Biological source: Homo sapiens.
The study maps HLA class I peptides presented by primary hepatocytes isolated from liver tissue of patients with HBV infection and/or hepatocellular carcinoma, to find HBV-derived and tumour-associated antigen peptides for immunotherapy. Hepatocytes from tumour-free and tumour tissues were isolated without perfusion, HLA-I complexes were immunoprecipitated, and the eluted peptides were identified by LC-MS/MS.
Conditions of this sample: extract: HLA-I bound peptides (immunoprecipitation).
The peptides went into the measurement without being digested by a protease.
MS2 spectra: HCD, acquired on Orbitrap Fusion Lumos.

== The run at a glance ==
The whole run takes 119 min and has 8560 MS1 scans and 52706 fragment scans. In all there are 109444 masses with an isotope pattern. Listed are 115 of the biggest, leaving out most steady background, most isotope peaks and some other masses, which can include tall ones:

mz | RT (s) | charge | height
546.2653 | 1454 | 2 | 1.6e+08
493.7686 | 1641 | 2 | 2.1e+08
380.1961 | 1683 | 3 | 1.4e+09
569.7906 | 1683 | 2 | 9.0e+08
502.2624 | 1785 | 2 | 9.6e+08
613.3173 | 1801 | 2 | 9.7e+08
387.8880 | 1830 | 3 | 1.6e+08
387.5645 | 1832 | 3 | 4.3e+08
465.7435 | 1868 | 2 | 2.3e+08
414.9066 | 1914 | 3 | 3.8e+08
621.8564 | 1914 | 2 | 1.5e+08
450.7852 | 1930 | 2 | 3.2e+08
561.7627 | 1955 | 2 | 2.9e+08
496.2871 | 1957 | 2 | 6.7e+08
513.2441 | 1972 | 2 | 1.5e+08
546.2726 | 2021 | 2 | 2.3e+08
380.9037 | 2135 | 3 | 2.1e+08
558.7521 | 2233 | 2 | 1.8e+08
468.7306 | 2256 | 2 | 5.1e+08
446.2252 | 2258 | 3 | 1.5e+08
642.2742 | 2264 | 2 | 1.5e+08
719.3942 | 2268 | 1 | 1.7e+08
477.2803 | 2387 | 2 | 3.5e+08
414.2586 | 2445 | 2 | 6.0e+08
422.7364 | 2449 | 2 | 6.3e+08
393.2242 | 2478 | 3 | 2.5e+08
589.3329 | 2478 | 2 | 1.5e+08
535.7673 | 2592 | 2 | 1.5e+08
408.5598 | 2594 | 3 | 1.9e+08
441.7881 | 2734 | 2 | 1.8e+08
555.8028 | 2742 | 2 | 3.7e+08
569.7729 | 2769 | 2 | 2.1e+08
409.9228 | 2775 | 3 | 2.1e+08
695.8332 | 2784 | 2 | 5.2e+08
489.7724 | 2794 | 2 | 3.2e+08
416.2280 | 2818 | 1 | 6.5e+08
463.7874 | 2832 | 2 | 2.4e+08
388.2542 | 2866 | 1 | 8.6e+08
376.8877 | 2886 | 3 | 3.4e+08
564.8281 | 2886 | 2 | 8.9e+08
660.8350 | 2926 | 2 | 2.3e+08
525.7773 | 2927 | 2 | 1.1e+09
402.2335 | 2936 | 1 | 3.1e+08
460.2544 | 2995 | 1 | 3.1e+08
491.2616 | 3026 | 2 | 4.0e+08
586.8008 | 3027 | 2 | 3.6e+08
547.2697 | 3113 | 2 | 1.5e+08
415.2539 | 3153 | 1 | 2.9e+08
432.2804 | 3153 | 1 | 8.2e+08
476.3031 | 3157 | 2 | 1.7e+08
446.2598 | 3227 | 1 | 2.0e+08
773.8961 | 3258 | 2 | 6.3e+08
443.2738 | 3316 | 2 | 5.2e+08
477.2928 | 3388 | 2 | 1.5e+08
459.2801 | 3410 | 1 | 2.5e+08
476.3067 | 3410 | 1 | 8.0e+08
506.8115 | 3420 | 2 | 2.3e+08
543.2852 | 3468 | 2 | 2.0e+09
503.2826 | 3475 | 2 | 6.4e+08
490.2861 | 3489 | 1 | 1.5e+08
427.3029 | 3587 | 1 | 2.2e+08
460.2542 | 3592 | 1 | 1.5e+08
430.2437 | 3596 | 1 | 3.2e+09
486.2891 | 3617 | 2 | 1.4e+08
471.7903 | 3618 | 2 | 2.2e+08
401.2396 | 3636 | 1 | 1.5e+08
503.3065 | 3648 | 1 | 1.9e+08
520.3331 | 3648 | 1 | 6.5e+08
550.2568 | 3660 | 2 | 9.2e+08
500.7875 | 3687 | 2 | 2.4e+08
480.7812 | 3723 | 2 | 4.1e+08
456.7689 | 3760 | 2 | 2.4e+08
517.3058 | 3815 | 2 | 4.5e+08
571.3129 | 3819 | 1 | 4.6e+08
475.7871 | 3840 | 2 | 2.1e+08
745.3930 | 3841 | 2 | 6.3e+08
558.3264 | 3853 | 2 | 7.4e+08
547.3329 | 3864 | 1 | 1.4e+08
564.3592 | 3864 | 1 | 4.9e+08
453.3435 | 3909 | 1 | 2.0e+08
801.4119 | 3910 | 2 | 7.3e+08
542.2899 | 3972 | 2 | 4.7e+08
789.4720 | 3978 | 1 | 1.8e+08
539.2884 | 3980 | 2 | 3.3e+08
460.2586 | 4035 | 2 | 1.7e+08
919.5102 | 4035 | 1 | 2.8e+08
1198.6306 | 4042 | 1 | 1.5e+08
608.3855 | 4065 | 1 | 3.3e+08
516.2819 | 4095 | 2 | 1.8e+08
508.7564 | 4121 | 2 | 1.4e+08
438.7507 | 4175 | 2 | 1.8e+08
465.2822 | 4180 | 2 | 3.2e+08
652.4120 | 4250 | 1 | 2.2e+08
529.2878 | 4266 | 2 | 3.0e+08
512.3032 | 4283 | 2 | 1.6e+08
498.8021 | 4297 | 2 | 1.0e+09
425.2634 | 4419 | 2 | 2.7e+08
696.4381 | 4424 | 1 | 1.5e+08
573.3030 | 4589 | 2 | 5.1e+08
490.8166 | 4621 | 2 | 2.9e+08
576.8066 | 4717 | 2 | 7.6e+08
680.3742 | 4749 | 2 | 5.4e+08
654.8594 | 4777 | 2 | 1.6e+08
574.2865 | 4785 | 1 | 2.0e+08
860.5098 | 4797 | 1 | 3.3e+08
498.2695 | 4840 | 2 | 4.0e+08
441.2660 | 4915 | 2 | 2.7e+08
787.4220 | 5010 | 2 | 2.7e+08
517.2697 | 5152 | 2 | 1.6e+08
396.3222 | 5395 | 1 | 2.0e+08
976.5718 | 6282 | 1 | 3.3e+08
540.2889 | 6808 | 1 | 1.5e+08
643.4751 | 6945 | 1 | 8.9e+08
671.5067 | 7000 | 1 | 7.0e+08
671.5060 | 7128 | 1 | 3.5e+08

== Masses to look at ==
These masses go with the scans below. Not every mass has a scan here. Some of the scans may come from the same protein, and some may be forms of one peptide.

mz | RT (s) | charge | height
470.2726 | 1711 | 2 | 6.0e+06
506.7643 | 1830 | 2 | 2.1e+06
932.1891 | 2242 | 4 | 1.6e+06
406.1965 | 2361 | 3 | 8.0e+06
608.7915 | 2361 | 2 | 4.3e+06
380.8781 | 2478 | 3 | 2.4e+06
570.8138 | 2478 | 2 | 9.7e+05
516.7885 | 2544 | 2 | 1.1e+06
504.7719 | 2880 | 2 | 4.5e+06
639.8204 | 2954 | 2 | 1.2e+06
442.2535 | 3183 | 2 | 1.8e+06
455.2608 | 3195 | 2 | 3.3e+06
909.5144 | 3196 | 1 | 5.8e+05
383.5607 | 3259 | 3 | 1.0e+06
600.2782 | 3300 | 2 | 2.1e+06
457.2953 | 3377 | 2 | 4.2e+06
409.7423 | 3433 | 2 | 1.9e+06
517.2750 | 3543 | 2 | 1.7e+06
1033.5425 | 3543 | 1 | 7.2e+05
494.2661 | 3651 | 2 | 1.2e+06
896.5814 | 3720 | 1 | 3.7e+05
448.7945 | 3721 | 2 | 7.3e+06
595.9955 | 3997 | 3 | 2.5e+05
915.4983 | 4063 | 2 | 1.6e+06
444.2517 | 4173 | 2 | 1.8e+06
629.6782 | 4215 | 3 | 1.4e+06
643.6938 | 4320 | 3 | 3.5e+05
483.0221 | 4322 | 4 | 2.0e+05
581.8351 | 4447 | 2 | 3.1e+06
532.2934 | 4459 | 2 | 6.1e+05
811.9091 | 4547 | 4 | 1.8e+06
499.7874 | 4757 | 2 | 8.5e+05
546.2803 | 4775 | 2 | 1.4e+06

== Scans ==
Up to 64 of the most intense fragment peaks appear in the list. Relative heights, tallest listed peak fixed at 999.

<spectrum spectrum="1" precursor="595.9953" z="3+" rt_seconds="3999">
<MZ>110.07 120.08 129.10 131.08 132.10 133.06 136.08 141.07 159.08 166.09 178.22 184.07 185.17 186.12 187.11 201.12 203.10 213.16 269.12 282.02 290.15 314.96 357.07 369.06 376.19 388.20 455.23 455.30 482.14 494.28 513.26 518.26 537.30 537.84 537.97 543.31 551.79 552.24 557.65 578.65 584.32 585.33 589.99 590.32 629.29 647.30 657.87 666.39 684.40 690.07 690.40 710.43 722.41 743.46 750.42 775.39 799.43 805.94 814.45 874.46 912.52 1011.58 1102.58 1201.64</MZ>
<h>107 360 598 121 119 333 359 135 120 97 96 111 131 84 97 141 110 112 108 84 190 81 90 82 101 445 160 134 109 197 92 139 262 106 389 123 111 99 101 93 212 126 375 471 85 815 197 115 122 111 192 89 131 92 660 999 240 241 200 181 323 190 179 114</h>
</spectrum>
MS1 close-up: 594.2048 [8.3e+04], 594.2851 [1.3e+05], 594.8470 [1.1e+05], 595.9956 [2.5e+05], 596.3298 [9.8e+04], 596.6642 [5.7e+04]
Interpreted peaks: {"y2": 290.15, "y4": 518.26, "y5": 647.30, "y6": 775.39, "y6++": 388.20, "y7": 874.46, "y8++": 494.28, "y9": 1102.58, "y9++": 551.79, "y10": 1201.64, "y11++": 657.87, "y13++": 750.42, "y14++": 814.45, "y14+++": 543.31, "b2": 159.08, "b6": 585.33, "b7": 684.40, "b8": 799.43, "b9": 912.52, "b10": 1011.58, "y5-H2O": 629.29, "y14-NH3++": 805.94, "b2-H2O": 141.07, "b3-H2O": 269.12, "b5-NH3": 455.23, "b7-H2O": 666.39, "a2": 131.08, "precursor-H2O+++": 589.99, "precursor-NH3+++": 590.32, "int IV-CO": 185.17, "int GK": 186.12, "int IV": 213.16}
Shortlist:
1) GTQGKIVDLVKELDRD (confidence 0.99)
Protein: Alpha-1-antitrypsin (SERPINA1, P01009)

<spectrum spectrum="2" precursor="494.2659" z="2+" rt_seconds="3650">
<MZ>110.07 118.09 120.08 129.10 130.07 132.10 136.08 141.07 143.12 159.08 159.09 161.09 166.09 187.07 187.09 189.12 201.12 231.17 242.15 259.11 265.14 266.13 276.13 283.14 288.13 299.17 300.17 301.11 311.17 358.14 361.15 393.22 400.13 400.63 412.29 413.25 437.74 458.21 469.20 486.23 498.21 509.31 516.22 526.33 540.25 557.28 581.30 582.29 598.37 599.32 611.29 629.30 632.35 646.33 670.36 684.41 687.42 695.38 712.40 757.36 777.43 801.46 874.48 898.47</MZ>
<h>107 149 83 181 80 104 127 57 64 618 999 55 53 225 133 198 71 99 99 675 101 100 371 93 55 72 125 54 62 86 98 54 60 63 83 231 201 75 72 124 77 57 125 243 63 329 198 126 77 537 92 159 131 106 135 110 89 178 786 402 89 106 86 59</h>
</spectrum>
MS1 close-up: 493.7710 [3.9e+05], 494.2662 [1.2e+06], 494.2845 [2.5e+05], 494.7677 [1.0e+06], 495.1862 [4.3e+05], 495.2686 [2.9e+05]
Interpreted peaks: {"y2": 276.13, "y6": 687.42, "y7": 801.46, "b2": 187.07, "b3": 301.11, "b4": 358.14, "b5": 486.23, "b6": 599.32, "b7": 712.40, "b8": 898.47, "b5-NH3": 469.20, "b6-H2O": 581.30, "b6-NH3": 582.29, "b7-NH3": 695.38, "a2": 159.08, "a7": 684.41, "int IW": 300.17, "int GKII": 412.29, "int NGKI": 413.25, "immonium W": 159.09}
Shortlist:
1) DANGKIIWA (confidence 0.98)
Protein: Coatomer subunit beta' (COPB2, P35606)

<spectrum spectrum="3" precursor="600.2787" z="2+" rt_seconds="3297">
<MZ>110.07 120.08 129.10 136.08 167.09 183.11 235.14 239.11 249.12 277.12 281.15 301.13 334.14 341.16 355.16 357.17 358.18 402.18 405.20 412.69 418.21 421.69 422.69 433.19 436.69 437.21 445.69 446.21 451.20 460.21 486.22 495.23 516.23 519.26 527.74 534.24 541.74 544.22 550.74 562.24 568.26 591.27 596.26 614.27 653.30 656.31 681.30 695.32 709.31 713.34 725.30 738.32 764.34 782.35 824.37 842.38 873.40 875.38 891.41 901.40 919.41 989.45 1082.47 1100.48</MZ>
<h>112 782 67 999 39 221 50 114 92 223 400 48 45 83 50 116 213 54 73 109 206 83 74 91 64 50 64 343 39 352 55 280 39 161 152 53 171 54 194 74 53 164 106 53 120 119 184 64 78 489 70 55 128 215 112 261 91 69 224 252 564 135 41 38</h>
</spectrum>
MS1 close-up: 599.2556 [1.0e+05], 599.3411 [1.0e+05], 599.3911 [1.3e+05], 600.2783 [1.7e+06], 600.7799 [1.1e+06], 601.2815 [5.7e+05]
Interpreted peaks: {"y2": 281.15, "y3": 418.21, "y4": 519.26, "y5": 656.31, "y6": 713.34, "y6++": 357.17, "y7": 842.38, "y7++": 421.69, "y8": 989.45, "y8++": 495.23, "b3": 358.18, "b6": 681.30, "b7": 782.35, "b8": 919.41, "b8++": 460.21, "b9": 1082.47, "b9++": 541.74, "y6-H2O": 695.32, "y7-H2O": 824.37, "y7-H2O++": 412.69, "y8-H2O++": 486.22, "b7-H2O": 764.34, "b8-H2O": 901.40, "b8-H2O++": 451.20, "a2": 183.11, "a6": 653.30, "a8": 891.41, "precursor-H2O++": 591.27, "int HT": 239.11, "int FE-CO": 249.12, "int FE": 277.12, "int HY": 301.13, "int FEG": 334.14, "int THY": 402.18, "int GHTH": 433.19, "immonium H": 110.07, "immonium F": 120.08, "immonium Y": 136.08}
Shortlist:
1) (-17.03)-QVFEGHTHYV (confidence 0.99)
Protein: Coatomer subunit beta' (COPB2, P35606)

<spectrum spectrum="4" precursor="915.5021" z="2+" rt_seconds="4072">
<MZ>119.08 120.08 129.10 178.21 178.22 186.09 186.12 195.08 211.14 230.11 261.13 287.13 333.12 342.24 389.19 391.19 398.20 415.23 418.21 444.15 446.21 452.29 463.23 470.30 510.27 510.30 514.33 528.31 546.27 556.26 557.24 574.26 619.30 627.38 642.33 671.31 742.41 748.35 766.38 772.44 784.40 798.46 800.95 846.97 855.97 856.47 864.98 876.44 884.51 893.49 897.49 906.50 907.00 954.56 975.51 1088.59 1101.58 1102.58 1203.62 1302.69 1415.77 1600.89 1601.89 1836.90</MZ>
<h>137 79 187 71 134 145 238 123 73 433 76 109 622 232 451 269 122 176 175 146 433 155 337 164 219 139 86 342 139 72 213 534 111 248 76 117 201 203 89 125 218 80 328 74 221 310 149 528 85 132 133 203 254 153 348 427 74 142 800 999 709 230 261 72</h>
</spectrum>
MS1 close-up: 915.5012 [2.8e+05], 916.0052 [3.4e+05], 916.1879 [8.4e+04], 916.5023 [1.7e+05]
Interpreted peaks: {"y3": 391.19, "y5": 619.30, "y6": 748.35, "y7": 876.44, "y8": 975.51, "y9": 1088.59, "y10": 1203.62, "y11": 1302.69, "y12": 1415.77, "y13++": 772.44, "y14": 1600.89, "y14++": 800.95, "y15++": 864.98, "b2": 230.11, "b3": 287.13, "b4": 415.23, "b5": 528.31, "b6": 627.38, "b7": 742.41, "b9": 954.56, "b14++": 798.46, "b15++": 855.97, "y15-NH3++": 856.47, "b4-NH3": 398.20, "b5-H2O": 510.30, "b15-H2O++": 846.97, "precursor-H2O++": 906.50, "precursor-NH3++": 907.00, "int QG": 186.09, "int GK": 186.12, "int LVKE": 470.30, "y14 isotope": 1601.89}
Shortlist:
1) TQGKIVDLVKELDRDT (confidence 0.99)
Protein: Alpha-1-antitrypsin (SERPINA1, P01009)

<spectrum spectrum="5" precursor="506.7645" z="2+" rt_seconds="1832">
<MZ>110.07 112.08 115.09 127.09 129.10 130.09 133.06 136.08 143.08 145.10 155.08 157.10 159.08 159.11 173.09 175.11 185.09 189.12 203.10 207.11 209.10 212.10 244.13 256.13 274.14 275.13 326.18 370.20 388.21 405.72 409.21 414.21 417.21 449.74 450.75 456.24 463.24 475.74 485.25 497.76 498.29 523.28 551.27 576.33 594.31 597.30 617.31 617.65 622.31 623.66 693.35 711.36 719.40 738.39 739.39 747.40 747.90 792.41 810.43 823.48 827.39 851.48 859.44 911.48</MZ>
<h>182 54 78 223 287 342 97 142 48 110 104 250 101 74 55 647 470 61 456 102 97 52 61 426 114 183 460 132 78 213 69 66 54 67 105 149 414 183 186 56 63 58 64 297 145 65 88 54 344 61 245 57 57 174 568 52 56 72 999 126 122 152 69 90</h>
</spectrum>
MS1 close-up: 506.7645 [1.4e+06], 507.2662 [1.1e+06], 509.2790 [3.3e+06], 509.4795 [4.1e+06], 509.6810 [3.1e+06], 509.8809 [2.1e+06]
Interpreted peaks: {"y2": 189.12, "y3": 326.18, "y4": 463.24, "y5": 576.33, "y6": 739.39, "y6++": 370.20, "y7": 810.43, "y7++": 405.72, "y8": 911.48, "y8++": 456.24, "b2": 203.10, "b3": 274.14, "b2-H2O": 185.09, "b3-H2O": 256.13, "a2": 175.11, "precursor-H2O++": 497.76, "int TA-CO": 145.10, "int TA-H2O": 155.08, "int TA": 173.09, "int HA": 209.10, "int HH": 275.13, "int IHH": 388.21, "int YIH": 414.21, "int AYIH": 485.25, "int YIHH": 551.27, "immonium H": 110.07, "immonium Y": 136.08}
Shortlist:
1) TTAYIHHAV (confidence 0.99)
Protein: Zinc finger protein 143 (ZNF143, P52747)

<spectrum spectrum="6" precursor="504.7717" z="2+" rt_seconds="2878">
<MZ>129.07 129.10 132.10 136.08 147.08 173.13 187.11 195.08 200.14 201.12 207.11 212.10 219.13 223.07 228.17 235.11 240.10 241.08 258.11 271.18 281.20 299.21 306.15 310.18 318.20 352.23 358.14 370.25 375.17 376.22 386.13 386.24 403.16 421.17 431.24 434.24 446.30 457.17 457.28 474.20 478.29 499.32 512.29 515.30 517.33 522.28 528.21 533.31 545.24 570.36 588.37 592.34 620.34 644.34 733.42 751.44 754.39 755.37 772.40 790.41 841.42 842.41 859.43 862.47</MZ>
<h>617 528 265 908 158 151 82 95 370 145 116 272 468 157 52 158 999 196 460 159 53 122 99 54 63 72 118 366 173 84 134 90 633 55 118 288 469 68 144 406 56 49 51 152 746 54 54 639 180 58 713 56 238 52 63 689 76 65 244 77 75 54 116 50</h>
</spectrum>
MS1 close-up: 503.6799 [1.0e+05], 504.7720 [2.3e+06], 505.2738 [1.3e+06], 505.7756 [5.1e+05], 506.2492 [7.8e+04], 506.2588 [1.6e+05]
Interpreted peaks: {"y1": 132.10, "y2": 219.13, "y3": 318.20, "y4": 446.30, "y5": 517.33, "y6": 588.37, "y7": 751.44, "y7++": 376.22, "b2": 258.11, "b3": 421.17, "b7": 790.41, "y2-H2O": 201.12, "y5-H2O": 499.32, "y6-H2O": 570.36, "y7-H2O": 733.42, "y8-NH3": 862.47, "y8-H2O++": 431.24, "b2-H2O": 240.10, "b2-NH3": 241.08, "b3-H2O": 403.16, "b4-H2O": 474.20, "b5-H2O": 545.24, "b7-H2O": 772.40, "b8-H2O": 859.43, "int VS": 187.11, "int AK": 200.14, "int YA-CO": 207.11, "int KV": 228.17, "int YA": 235.11, "int AAK": 271.18, "int AKV": 299.21, "int YAA": 306.15, "int AAKV": 370.25, "int AKVS": 386.24, "int YAAK": 434.24, "immonium Y": 136.08}
Shortlist:
1) EQYAAKVSI (confidence 0.99)
Protein: Zinc finger protein 143 (ZNF143, P52747)

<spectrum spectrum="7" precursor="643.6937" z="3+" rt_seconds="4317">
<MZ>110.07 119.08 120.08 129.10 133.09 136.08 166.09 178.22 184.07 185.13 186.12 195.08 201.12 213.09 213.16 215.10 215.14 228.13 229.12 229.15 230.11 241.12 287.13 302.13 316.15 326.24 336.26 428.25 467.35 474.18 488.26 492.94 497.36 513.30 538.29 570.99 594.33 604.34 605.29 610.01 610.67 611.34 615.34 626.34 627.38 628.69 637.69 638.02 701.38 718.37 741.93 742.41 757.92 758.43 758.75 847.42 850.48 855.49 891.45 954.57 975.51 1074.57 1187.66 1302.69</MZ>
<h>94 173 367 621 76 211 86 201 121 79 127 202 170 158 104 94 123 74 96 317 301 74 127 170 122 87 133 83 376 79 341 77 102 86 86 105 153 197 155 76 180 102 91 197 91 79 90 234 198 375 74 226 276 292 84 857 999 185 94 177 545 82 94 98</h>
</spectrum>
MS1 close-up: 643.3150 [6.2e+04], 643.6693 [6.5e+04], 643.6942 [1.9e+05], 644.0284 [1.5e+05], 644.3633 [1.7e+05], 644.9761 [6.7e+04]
Compared with scan 4, this peptide measures about 99.07 Da heavier. Shared peaks include that scan's b2, b3, b6, b7 and b9. Shifted by that mass: scan 4's y5 to 718.37 (y6 here), y6 to 847.42 (y7 here), y7 to 975.51 (y8 here), y8 to 1074.57 (y9 here), y9 to 1187.66 (y10 here).
Interpreted peaks: {"y5": 605.29, "y6": 718.37, "y7": 847.42, "y8": 975.51, "y8++": 488.26, "y9": 1074.57, "y10": 1187.66, "y10++": 594.33, "y11": 1302.69, "y12++": 701.38, "y13++": 757.92, "y15++": 850.48, "y16+++": 610.01, "b2": 230.11, "b3": 287.13, "b6": 627.38, "b7": 742.41, "b8": 855.49, "b8++": 428.25, "b9": 954.57, "y2-H2O": 201.12, "y3-H2O": 316.15, "b2-NH3": 213.09, "precursor-H2O+++": 637.69, "precursor-NH3+++": 638.02, "int GK": 186.12, "int IV": 213.16, "int VD": 215.10, "int DL": 229.12, "y13++ isotope": 758.43}
Shortlist:
1) TQGKIVDLVKELDRDTV (confidence 0.99)
Protein: Alpha-1-antitrypsin (SERPINA1, P01009)

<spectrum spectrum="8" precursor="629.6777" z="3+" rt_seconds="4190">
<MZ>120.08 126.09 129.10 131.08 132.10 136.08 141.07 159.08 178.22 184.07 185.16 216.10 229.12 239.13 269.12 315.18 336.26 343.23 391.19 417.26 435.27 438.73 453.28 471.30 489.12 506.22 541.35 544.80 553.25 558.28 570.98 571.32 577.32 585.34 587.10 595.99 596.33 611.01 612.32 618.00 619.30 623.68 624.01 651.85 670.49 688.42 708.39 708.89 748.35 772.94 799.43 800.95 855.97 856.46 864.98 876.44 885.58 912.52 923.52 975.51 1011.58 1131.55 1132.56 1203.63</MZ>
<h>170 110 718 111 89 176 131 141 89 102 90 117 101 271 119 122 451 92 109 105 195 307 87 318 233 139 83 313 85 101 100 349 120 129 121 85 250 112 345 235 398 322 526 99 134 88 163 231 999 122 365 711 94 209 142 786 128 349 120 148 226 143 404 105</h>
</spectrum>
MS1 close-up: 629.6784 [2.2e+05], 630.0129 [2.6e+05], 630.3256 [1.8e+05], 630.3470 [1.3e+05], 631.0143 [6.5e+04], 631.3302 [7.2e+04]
Compared with scan 4, this peptide measures about 57.02 Da heavier. Recurring here: that scan's y3, y5, y6, y7, y8, y10, y14++ and y15++. Shifted by that mass: scan 4's b5 to 585.34 (b6 here), b7 to 799.43 (b8 here), b9 to 1011.58 (b10 here).
Interpreted peaks: {"y3": 391.19, "y4": 506.22, "y5": 619.30, "y6": 748.35, "y7": 876.44, "y7++": 438.73, "y8": 975.51, "y9++": 544.80, "y10": 1203.63, "y11++": 651.85, "y12++": 708.39, "y14++": 800.95, "y15++": 864.98, "b2": 159.08, "b6": 585.34, "b8": 799.43, "b9": 912.52, "b10": 1011.58, "y15-H2O++": 855.97, "y15-NH3++": 856.46, "b2-H2O": 141.07, "b3-H2O": 269.12, "a2": 131.08, "precursor-H2O+++": 623.68, "int DL": 229.12, "precursor-H2O+++ isotope": 624.01, "y12++ isotope": 708.89}
Shortlist:
1) GTQGKIVDLVKELDRDT (confidence 0.99)
Protein: Alpha-1-antitrypsin (SERPINA1, P01009)

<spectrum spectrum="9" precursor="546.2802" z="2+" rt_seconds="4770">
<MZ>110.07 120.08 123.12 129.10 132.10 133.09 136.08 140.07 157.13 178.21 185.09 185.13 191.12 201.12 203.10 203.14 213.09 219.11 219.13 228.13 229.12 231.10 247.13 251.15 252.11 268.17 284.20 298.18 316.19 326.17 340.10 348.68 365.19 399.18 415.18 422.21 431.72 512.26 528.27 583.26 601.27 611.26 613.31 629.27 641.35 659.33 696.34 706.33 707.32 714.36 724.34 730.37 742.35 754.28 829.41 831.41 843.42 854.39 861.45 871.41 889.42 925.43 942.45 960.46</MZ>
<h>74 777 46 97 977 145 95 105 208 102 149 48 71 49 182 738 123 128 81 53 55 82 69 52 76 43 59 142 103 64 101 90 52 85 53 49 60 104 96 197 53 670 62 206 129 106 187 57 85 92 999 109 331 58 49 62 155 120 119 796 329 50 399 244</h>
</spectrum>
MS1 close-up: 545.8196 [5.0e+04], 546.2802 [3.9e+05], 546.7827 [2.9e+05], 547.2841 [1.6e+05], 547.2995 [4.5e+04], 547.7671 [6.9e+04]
Interpreted peaks: {"y1": 132.10, "y2": 203.14, "b2": 231.10, "b5": 629.27, "b6": 742.35, "b7": 889.42, "b8": 960.46, "y2-H2O": 185.13, "b2-H2O": 213.09, "b5-H2O": 611.26, "b6-H2O": 724.34, "b7-H2O": 871.41, "b8-H2O": 942.45, "a2": 203.10, "a5": 601.27, "a6": 714.36, "int FA-CO": 191.12, "int FA": 219.11, "int HL": 251.15, "int NH": 252.11, "int NHL": 365.19, "int FNH": 399.18, "int FNHL": 512.26, "immonium H": 110.07, "immonium F": 120.08}
Shortlist:
1) ETFNHLFAI (confidence 0.99)
Protein: D-aspartate oxidase (DDO, Q99489)

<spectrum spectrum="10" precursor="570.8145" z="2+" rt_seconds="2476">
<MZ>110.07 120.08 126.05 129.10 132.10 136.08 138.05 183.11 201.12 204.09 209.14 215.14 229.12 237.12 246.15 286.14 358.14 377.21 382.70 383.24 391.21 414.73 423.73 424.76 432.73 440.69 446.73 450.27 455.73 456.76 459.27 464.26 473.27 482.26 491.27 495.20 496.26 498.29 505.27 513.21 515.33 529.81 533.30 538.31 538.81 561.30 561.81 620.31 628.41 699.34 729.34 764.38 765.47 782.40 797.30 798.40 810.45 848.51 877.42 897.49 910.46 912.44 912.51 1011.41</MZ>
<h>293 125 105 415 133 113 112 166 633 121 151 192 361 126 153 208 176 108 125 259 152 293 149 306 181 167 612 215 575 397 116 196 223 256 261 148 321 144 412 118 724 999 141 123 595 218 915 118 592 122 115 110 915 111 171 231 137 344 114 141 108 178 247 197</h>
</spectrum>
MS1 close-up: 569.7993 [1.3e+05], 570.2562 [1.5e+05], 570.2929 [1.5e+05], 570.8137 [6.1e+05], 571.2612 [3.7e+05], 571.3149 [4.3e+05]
Interpreted peaks: {"y1": 132.10, "y4": 515.33, "y5": 628.41, "y6": 765.47, "y6++": 383.24, "y7": 912.51, "y7++": 456.76, "b2": 229.12, "b4": 513.21, "b6": 782.40, "b7": 910.46, "b7++": 455.73, "b8++": 505.27, "y7-CH4SO": 848.51, "y7-CH4SO++": 424.76, "b3-H2O": 358.14, "b4-H2O": 495.20, "b6-H2O": 764.38, "b6-H2O++": 382.70, "b7-H2O++": 446.73, "b8-H2O++": 496.26, "a2": 201.12, "precursor-CH4SO++": 538.81, "precursor-H2O++": 561.81, "immonium H": 110.07}
Shortlist:
1) EVM(+15.99)HIRQVL (confidence 0.99)
Protein: Protein spire homolog 1 (SPIRE1, Q08AE8)

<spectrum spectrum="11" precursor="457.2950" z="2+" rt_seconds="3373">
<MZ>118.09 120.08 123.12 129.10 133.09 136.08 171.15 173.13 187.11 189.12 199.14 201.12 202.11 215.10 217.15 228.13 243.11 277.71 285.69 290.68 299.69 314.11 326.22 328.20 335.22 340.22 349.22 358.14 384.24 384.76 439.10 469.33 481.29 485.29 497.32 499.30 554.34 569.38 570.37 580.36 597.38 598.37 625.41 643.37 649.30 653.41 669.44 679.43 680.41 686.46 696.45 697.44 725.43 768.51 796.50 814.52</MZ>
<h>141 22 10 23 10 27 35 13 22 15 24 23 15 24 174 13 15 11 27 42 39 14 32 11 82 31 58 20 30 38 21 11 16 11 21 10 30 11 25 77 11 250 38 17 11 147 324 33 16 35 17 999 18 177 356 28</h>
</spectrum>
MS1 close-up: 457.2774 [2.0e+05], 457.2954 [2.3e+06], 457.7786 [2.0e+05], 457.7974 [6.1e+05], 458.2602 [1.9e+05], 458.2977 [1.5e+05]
Interpreted peaks: {"y1": 118.09, "y2": 217.15, "y6": 686.46, "y7": 814.52, "b2": 228.13, "b3": 384.24, "b4": 497.32, "b5": 598.37, "b5++": 299.69, "b6": 697.44, "b6++": 349.22, "b7": 796.50, "y2-H2O": 199.14, "b5-H2O": 580.36, "b5-H2O++": 290.68, "b6-H2O": 679.43, "b6-NH3": 680.41, "b6-H2O++": 340.22, "a4": 469.33, "a5": 570.37, "a6": 669.44, "a7": 768.51, "int TV-CO": 173.13, "int TV": 201.12, "int QRLT": 499.30}
Shortlist:
1) VQRLTVVV (confidence 0.99)
Protein: Cytochrome P450 2U1 (CYP2U1, Q7Z449)

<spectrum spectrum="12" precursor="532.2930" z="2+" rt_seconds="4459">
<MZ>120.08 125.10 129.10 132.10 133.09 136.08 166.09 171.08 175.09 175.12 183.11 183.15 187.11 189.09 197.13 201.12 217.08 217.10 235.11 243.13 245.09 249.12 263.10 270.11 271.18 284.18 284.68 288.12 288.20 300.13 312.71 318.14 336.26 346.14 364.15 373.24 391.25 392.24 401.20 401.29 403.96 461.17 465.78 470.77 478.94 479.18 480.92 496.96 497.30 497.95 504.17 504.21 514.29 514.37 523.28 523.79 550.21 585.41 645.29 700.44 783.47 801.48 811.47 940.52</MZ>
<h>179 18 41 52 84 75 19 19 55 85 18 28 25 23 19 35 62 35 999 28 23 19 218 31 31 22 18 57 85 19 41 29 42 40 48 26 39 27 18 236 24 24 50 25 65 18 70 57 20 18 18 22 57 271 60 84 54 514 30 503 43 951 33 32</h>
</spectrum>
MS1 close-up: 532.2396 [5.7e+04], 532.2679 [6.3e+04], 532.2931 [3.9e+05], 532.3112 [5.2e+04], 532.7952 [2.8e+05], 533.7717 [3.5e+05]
Interpreted peaks: {"y1": 175.12, "y2": 288.20, "y3": 401.29, "y4": 514.37, "y5": 585.41, "y6": 700.44, "y7": 801.48, "b2": 263.10, "b3": 364.15, "b4": 479.18, "b5": 550.21, "y2-NH3": 271.18, "y7-H2O": 783.47, "y7-H2O++": 392.24, "y8-H2O++": 465.78, "b2-H2O": 245.09, "b3-H2O": 346.14, "b4-H2O": 461.17, "b6-H2O": 645.29, "a2": 235.11, "precursor-H2O++": 523.28, "int TD-CO": 189.09, "int TD": 217.08, "int FT": 249.12, "int TDA-H2O": 270.11, "int TDA": 288.12, "int TDAI": 401.20, "immonium F": 120.08}
Shortlist:
1) DFTDAIILR (confidence 0.99)
Protein: Developmentally-regulated GTP-binding protein 2 (DRG2, P55039)

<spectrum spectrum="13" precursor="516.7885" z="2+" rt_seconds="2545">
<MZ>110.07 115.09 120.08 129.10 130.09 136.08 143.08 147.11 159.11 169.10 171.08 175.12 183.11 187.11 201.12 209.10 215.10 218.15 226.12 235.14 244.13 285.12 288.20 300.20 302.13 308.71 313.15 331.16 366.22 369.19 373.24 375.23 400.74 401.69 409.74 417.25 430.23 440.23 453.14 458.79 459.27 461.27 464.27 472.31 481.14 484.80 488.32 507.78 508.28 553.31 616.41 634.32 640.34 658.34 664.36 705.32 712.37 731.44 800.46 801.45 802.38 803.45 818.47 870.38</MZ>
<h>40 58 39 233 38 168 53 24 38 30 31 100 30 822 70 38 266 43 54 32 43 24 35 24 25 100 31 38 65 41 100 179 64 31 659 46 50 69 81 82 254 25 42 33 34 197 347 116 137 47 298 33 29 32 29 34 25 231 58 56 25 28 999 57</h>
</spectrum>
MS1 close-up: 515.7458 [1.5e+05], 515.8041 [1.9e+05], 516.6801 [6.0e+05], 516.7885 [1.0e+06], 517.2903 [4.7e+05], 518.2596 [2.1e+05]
Interpreted peaks: {"y1": 175.12, "y2": 288.20, "y3": 375.23, "y4": 488.32, "y5": 616.41, "y5++": 308.71, "y6": 731.44, "y6++": 366.22, "y7": 818.47, "y7++": 409.74, "y8++": 459.27, "b2": 215.10, "b3": 302.13, "b6": 658.34, "y5-NH3++": 300.20, "y7-H2O": 800.46, "y7-NH3": 801.45, "y7-H2O++": 400.74, "b6-H2O": 640.34, "a2": 187.11, "precursor-H2O++": 507.78, "precursor-NH3++": 508.28, "int LS-H2O": 183.11, "int LS": 201.12, "int DK": 244.13, "int SDK-H2O": 313.15, "int SDK": 331.16, "int VSDK": 430.23}
Shortlist:
1) DVSDKLSLR (confidence 0.99)
Protein: Phospholipid-transporting ATPase IC (ATP8B1, O43520)

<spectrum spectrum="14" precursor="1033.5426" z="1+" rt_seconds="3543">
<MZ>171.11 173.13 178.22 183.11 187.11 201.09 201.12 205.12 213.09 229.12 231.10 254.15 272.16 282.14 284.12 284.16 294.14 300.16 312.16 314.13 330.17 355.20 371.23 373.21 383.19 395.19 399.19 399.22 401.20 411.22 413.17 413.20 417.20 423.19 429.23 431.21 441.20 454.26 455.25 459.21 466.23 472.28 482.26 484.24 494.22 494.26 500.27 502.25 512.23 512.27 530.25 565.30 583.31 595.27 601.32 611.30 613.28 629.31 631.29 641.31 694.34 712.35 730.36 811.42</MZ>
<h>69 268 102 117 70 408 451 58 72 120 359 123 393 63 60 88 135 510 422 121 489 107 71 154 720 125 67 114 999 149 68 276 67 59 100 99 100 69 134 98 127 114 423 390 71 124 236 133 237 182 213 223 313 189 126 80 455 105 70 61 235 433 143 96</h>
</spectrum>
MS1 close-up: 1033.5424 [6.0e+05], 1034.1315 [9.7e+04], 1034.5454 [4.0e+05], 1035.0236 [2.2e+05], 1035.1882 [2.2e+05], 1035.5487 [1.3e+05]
Interpreted peaks: {"y2": 205.12, "b2": 201.12, "b3": 272.16, "b4": 401.20, "b5": 500.27, "b6": 601.32, "b7": 730.36, "y2-H2O": 187.11, "b5-H2O": 482.26, "b6-H2O": 583.31, "b7-H2O": 712.35, "b8-H2O": 811.42, "a2": 173.13, "a4": 373.21, "a5": 472.28, "int VAE-H2O": 282.14, "int VAE": 300.16, "int EVT-H2O": 312.16, "int EVT": 330.17, "int VAEV": 399.22, "int TEVS": 417.20, "int VTEV": 429.23, "int EVTE": 459.21}
Shortlist:
1) TVAEVTEVSV (confidence 0.99)
Protein: SPARC (SPARC, P09486)

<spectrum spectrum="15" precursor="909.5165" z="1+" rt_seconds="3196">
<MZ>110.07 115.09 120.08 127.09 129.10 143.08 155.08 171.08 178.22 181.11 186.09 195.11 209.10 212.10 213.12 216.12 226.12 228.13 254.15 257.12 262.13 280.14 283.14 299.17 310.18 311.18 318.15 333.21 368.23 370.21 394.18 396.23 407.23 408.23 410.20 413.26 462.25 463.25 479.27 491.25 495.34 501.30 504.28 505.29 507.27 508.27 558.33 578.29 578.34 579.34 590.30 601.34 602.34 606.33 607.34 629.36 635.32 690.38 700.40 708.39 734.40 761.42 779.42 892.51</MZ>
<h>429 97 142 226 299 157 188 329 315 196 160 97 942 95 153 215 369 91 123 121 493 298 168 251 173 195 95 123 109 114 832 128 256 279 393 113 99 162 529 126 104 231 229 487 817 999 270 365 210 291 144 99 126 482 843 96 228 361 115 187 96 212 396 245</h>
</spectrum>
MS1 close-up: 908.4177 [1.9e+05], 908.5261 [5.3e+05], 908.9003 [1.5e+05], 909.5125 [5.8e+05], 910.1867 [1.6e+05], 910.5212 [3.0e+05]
Interpreted peaks: {"b2": 209.10, "b3": 280.14, "b4": 394.18, "b5": 507.27, "b6": 606.33, "a2": 181.11, "a5": 479.27, "a6": 578.34, "int AAN": 257.12, "int ANI": 299.17, "int AANI": 370.21, "immonium H": 110.07}
Shortlist:
1) HAANIVTAI (confidence 0.95)
Protein: 3-hydroxy-3-methylglutaryl-coenzyme A reductase (HMGCR, P04035)

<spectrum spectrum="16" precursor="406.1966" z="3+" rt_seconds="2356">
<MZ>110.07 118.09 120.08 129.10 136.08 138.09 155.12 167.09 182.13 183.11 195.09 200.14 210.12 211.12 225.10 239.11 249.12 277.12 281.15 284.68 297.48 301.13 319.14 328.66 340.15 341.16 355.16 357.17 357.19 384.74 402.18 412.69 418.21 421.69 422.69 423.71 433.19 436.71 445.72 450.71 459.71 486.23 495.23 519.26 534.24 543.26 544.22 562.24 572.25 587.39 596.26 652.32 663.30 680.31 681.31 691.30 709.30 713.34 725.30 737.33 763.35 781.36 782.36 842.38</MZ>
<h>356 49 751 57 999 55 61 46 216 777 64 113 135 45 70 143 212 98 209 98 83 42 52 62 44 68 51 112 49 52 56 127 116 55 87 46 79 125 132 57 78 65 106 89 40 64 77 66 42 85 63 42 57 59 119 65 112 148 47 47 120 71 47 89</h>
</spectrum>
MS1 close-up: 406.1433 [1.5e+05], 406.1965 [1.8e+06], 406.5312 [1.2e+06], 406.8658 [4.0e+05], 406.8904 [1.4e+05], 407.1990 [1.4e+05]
Compared with scan 3, the neutral mass is about 17.03 Da heavier. Recurring here: that scan's y2, y3, y4, y6, y6++, y7, y7++ and y8++.
Interpreted peaks: {"y1": 118.09, "y2": 281.15, "y3": 418.21, "y4": 519.26, "y5++": 328.66, "y6": 713.34, "y6++": 357.17, "y7": 842.38, "y7++": 421.69, "y8++": 495.23, "y7-H2O++": 412.69, "b2-H2O": 210.12, "b3-H2O": 357.19, "b4-H2O": 486.23, "b5-H2O": 543.26, "b6-H2O": 680.31, "b7-H2O": 781.36, "b8-H2O++": 459.71, "a2": 200.14, "int GH-CO": 167.09, "int GH": 195.09, "int HT-CO": 211.12, "int HT": 239.11, "int FE-CO": 249.12, "int FE": 277.12, "int HY": 301.13, "int THY": 402.18, "int GHTH": 433.19, "immonium H": 110.07, "immonium F": 120.08, "immonium Y": 136.08}
Shortlist:
1) QVFEGHTHYV (confidence 0.99)
Protein: Coatomer subunit beta' (COPB2, P35606)

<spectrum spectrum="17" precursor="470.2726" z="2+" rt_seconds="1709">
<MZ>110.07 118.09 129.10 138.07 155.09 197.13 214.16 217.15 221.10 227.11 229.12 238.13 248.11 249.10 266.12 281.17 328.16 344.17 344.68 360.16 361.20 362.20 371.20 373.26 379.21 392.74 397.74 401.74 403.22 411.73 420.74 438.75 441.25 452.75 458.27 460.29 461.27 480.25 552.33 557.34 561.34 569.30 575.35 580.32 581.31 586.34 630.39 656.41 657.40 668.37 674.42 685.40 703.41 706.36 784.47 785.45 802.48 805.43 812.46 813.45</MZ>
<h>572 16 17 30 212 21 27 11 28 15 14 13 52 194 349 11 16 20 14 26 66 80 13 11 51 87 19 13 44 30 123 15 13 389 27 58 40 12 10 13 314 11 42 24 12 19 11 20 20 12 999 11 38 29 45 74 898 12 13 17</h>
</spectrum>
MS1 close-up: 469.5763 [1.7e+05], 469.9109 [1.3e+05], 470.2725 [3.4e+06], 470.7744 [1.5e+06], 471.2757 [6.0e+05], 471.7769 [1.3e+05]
Interpreted peaks: {"y1": 118.09, "y2": 217.15, "y3": 373.26, "y4": 460.29, "y5": 561.34, "y5++": 281.17, "y6": 674.42, "y7": 802.48, "y7++": 401.74, "b2": 266.12, "b3": 379.21, "b4": 480.25, "b6++": 362.20, "b7++": 411.73, "y6-H2O": 656.41, "y7-H2O": 784.47, "y7-NH3": 785.45, "y7-H2O++": 392.74, "b2-H2O": 248.11, "b2-NH3": 249.10, "b3-H2O": 361.20, "b6-NH3": 706.36, "b7-NH3": 805.43, "b7-NH3++": 403.22, "a2": 238.13, "precursor-H2O++": 461.27, "int ITSR": 458.27, "immonium H": 110.07}
Shortlist:
1) HQITSRVV (confidence 0.99)
Protein: Reticulon-2 (RTN2, O75298)

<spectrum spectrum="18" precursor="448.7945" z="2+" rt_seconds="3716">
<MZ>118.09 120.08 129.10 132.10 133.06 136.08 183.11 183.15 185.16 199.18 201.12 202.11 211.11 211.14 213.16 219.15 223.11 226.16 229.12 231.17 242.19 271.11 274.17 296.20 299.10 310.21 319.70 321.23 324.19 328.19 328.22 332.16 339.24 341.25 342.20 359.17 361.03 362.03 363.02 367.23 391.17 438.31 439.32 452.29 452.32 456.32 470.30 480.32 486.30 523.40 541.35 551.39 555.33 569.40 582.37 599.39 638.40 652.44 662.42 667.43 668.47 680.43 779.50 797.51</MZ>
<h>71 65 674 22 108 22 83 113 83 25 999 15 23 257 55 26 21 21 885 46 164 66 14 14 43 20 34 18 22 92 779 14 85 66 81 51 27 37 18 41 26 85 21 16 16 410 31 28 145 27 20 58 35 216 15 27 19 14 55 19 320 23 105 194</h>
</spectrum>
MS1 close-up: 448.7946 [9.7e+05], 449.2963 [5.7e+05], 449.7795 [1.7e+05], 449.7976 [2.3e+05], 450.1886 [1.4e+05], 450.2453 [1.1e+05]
Interpreted peaks: {"y1": 118.09, "y2": 231.17, "y3": 328.22, "y4": 456.32, "y5": 569.40, "y6": 668.47, "y7": 797.51, "b2": 229.12, "b3": 328.19, "b7": 779.50, "y2-H2O": 213.16, "y3-H2O": 310.21, "y4-H2O": 438.31, "b2-H2O": 211.11, "a2": 201.12, "int PL-CO": 183.15, "int PL": 211.14, "int KP": 226.16, "int IK": 242.19, "int EVI-H2O": 324.19, "int IKP": 339.24, "int VIK": 341.25, "int EVI": 342.20, "int IKPL": 452.32, "int EVIK": 470.30}
Shortlist:
1) VEVIKPLV (confidence 0.99)
Protein: 3-hydroxy-3-methylglutaryl-coenzyme A reductase (HMGCR, P04035)

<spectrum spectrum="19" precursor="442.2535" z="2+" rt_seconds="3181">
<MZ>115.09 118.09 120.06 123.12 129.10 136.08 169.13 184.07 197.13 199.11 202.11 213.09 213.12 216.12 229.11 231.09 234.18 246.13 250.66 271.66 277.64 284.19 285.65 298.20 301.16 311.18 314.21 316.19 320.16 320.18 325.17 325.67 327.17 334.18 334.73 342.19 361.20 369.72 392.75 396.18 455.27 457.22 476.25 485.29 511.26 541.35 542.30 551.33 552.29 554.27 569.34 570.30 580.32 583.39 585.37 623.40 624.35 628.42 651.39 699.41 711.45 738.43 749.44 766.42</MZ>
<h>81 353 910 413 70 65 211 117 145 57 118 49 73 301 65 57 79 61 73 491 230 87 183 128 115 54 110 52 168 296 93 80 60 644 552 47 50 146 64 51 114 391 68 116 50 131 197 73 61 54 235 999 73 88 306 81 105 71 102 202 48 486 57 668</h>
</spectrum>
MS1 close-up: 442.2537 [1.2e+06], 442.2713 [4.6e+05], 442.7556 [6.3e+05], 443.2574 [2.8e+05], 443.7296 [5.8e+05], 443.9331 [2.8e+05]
Interpreted peaks: {"y1": 118.09, "y3": 314.21, "y5": 583.39, "y6": 711.45, "b4": 457.22, "b4++": 229.11, "b5": 570.30, "b5++": 285.65, "b6++": 334.18, "b7": 766.42, "b5-H2O": 552.29, "b6-H2O++": 325.17, "b6-NH3++": 325.67, "a5": 542.30, "a7": 738.43, "int GQR": 342.19, "int GQRL": 455.27}
Shortlist:
1) DGQRLPVV (confidence 0.95)
Protein: D-aspartate oxidase (DDO, Q99489)

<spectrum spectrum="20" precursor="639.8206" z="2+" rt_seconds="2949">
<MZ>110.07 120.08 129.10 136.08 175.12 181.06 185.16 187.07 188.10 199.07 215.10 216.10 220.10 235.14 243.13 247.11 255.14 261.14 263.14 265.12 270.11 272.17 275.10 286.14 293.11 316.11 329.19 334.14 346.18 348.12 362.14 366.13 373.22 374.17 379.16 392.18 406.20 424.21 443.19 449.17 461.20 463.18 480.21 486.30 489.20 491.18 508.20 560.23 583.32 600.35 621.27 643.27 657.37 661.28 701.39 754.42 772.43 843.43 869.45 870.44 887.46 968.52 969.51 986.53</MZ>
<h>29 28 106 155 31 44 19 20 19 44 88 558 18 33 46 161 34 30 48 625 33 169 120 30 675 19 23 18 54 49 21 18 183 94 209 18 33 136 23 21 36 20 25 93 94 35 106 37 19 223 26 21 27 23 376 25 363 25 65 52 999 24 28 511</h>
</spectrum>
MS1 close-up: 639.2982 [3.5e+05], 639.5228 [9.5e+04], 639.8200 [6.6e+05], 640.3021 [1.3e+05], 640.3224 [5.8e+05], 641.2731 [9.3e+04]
Interpreted peaks: {"y1": 175.12, "y2": 272.17, "y3": 373.22, "y4": 486.30, "y5": 600.35, "y6": 701.39, "y7": 772.43, "y8": 887.46, "y9": 986.53, "b2": 293.11, "b3": 392.18, "y2-NH3": 255.14, "y5-NH3": 583.32, "y7-H2O": 754.42, "y8-H2O": 869.45, "y9-H2O": 968.52, "b2-H2O": 275.10, "b3-H2O": 374.17, "b4-H2O": 489.20, "b5-H2O": 560.23, "b6-H2O": 661.28, "a2": 265.12, "int DA": 187.07, "int TN-CO": 188.10, "int VD": 215.10, "int TN": 216.10, "int YV-CO": 235.14, "int YV": 263.14, "int VDA": 286.14, "immonium Y": 136.08}
Shortlist:
1) EYVDATNLTPR (confidence 0.99)
Protein: Beta-hexosaminidase subunit beta (HEXB, P07686)

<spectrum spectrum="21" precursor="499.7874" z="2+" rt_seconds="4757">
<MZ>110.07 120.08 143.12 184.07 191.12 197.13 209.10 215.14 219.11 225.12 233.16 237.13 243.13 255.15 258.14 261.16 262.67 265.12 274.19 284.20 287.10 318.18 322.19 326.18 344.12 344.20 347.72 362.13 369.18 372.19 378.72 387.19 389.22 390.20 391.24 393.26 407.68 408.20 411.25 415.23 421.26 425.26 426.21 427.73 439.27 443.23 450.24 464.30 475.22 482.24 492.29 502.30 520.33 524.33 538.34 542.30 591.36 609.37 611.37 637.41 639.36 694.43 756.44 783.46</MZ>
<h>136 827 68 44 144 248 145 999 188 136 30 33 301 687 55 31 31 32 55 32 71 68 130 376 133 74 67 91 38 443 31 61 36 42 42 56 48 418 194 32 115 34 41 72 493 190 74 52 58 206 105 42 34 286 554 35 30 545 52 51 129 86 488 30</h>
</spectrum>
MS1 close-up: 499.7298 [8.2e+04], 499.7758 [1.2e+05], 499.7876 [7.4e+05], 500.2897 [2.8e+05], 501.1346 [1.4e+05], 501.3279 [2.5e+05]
Interpreted peaks: {"y2": 255.15, "y3": 326.18, "y4": 439.27, "y5": 538.34, "y6": 609.37, "y7": 756.44, "y7++": 378.72, "b2": 243.13, "b3": 390.20, "y2-H2O": 237.13, "y4-H2O": 421.26, "b2-H2O": 225.12, "b3-H2O": 372.19, "b4-H2O": 443.23, "b5-H2O": 542.30, "a2": 215.14, "int FA-CO": 191.12, "int AH": 209.10, "int FA": 219.11, "int LF-CO": 233.16, "int LF": 261.16, "int AVI": 284.20, "int FAV": 318.18, "int IAH": 322.19, "immonium H": 110.07, "immonium F": 120.08}
Shortlist:
1) ELFAVIAHV (confidence 0.99)
Protein: Ubl carboxyl-terminal hydrolase 18 (USP18, Q9UMW8)

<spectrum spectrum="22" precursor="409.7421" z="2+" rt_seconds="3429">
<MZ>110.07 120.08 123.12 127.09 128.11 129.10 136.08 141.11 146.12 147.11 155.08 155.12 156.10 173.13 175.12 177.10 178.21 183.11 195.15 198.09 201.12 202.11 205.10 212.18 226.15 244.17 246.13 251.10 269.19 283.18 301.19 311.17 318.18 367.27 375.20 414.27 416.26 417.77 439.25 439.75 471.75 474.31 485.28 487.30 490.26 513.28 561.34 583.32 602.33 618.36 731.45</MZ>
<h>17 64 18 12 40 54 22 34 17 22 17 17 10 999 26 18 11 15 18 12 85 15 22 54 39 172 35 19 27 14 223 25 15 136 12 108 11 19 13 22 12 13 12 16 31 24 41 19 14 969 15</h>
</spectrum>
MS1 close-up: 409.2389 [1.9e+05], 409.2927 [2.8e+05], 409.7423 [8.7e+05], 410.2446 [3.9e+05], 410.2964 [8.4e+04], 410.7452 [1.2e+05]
Interpreted peaks: {"y1": 147.11, "y2": 244.17, "y3": 301.19, "y4": 414.27, "y5": 561.34, "y6": 618.36, "y7": 731.45, "b2": 201.12, "y1-H2O": 129.10, "y2-H2O": 226.15, "y3-H2O": 283.18, "b2-H2O": 183.11, "a2": 173.13, "int GP-CO": 127.09, "int GP": 155.08, "int GF-CO": 177.10, "int GF": 205.10, "int LGF": 318.18, "int GFLG": 375.20, "immonium F": 120.08}
Shortlist:
1) SLGFLGPK (confidence 0.99)
Protein: Centrosome-associated protein ALMS1 (ALMS1, Q8TCU4)

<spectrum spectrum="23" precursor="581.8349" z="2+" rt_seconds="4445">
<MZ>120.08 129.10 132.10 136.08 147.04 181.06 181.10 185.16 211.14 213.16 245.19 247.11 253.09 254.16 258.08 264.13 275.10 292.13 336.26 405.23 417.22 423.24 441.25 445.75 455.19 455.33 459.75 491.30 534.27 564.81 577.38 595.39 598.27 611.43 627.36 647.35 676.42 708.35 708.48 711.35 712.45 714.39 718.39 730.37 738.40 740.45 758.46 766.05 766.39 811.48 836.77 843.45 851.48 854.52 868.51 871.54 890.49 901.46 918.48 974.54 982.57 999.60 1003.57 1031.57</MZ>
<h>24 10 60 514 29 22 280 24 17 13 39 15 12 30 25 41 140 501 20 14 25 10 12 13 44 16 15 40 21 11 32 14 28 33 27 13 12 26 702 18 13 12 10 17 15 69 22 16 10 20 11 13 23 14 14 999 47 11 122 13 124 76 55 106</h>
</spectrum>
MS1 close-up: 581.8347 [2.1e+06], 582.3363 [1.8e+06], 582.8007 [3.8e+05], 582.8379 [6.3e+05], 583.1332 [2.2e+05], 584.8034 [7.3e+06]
Interpreted peaks: {"y1": 132.10, "y2": 245.19, "y4": 455.33, "y5": 611.43, "y6": 708.48, "y7": 871.54, "y8": 999.60, "b2": 292.13, "b3": 455.19, "b5": 708.35, "b7": 918.48, "b7++": 459.75, "b8": 1031.57, "y7-NH3": 854.52, "y8-NH3": 982.57, "b2-NH3": 275.10, "b7-NH3": 901.46, "a2": 264.13, "a7": 890.49, "a8": 1003.57, "int PL": 211.14, "int PR": 254.16, "int YPR": 417.22, "int PRPLL": 577.38, "immonium Y": 136.08}
Shortlist:
1) YQYPRPLLI (confidence 0.99)
Protein: Protein orai-2 (ORAI2, Q96SN7)

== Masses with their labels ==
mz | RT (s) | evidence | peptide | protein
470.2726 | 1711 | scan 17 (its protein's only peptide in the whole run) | HQITSRVV | RTN2 (rests on one peptide)
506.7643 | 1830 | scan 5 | TTAYIHHAV | ZNF143
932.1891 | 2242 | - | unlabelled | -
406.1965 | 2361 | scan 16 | QVFEGHTHYV | COPB2
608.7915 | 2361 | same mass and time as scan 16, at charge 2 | QVFEGHTHYV | COPB2
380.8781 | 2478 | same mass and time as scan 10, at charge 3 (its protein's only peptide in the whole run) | EVM(+15.99)HIRQVL | SPIRE1 (rests on one peptide)
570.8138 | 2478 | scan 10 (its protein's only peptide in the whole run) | EVM(+15.99)HIRQVL | SPIRE1 (rests on one peptide)
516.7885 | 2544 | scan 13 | DVSDKLSLR | ATP8B1
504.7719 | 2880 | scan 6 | EQYAAKVSI | ZNF143
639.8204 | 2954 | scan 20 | EYVDATNLTPR | HEXB
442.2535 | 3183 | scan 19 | DGQRLPVV | DDO
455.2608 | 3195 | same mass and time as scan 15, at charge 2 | HAANIVTAI | HMGCR
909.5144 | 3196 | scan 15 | HAANIVTAI | HMGCR
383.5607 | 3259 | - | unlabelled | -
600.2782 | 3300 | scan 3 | (-17.03)-QVFEGHTHYV | COPB2
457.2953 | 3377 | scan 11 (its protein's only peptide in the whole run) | VQRLTVVV | CYP2U1 (rests on one peptide)
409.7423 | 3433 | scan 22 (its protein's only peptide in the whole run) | SLGFLGPK | ALMS1 (rests on one peptide)
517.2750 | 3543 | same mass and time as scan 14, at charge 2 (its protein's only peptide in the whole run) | TVAEVTEVSV | SPARC (rests on one peptide)
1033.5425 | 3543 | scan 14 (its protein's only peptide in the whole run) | TVAEVTEVSV | SPARC (rests on one peptide)
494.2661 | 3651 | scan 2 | DANGKIIWA | COPB2
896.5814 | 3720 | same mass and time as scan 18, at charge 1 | VEVIKPLV | HMGCR
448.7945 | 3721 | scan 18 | VEVIKPLV | HMGCR
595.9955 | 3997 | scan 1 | GTQGKIVDLVKELDRD | SERPINA1
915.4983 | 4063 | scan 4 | TQGKIVDLVKELDRDT | SERPINA1
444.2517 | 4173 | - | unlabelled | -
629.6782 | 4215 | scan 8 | GTQGKIVDLVKELDRDT | SERPINA1
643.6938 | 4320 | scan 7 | TQGKIVDLVKELDRDTV | SERPINA1
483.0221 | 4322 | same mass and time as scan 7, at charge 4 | TQGKIVDLVKELDRDTV | SERPINA1
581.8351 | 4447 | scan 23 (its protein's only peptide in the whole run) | YQYPRPLLI | ORAI2 (rests on one peptide)
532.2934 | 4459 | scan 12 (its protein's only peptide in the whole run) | DFTDAIILR | DRG2 (rests on one peptide)
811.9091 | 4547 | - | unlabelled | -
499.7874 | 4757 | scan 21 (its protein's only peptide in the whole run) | ELFAVIAHV | USP18 (rests on one peptide)
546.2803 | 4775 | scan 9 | ETFNHLFAI | DDO

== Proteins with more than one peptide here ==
- Scans 1, 4, 7 and 8: 4 peptides of Alpha-1-antitrypsin (SERPINA1, P01009). These scans cover residues 188-205 of its 418 residues.
- Scans 2, 3 and 16: 2 peptides of Coatomer subunit beta' (COPB2, P35606). These scans cover residues 136-145 and 309-317 of its 906 residues.
- Scans 5 and 6: 2 peptides of Zinc finger protein 143 (ZNF143, P52747). These scans cover residues 141-149 and 185-193 of its 638 residues.
- Scans 9 and 19: 2 peptides of D-aspartate oxidase (DDO, Q99489). These scans cover residues 70-78 and 294-301 of its 341 residues.
- Scans 15 and 18: 2 peptides of 3-hydroxy-3-methylglutaryl-coenzyme A reductase (HMGCR, P04035). These scans cover residues 397-404 and 752-760 of its 888 residues.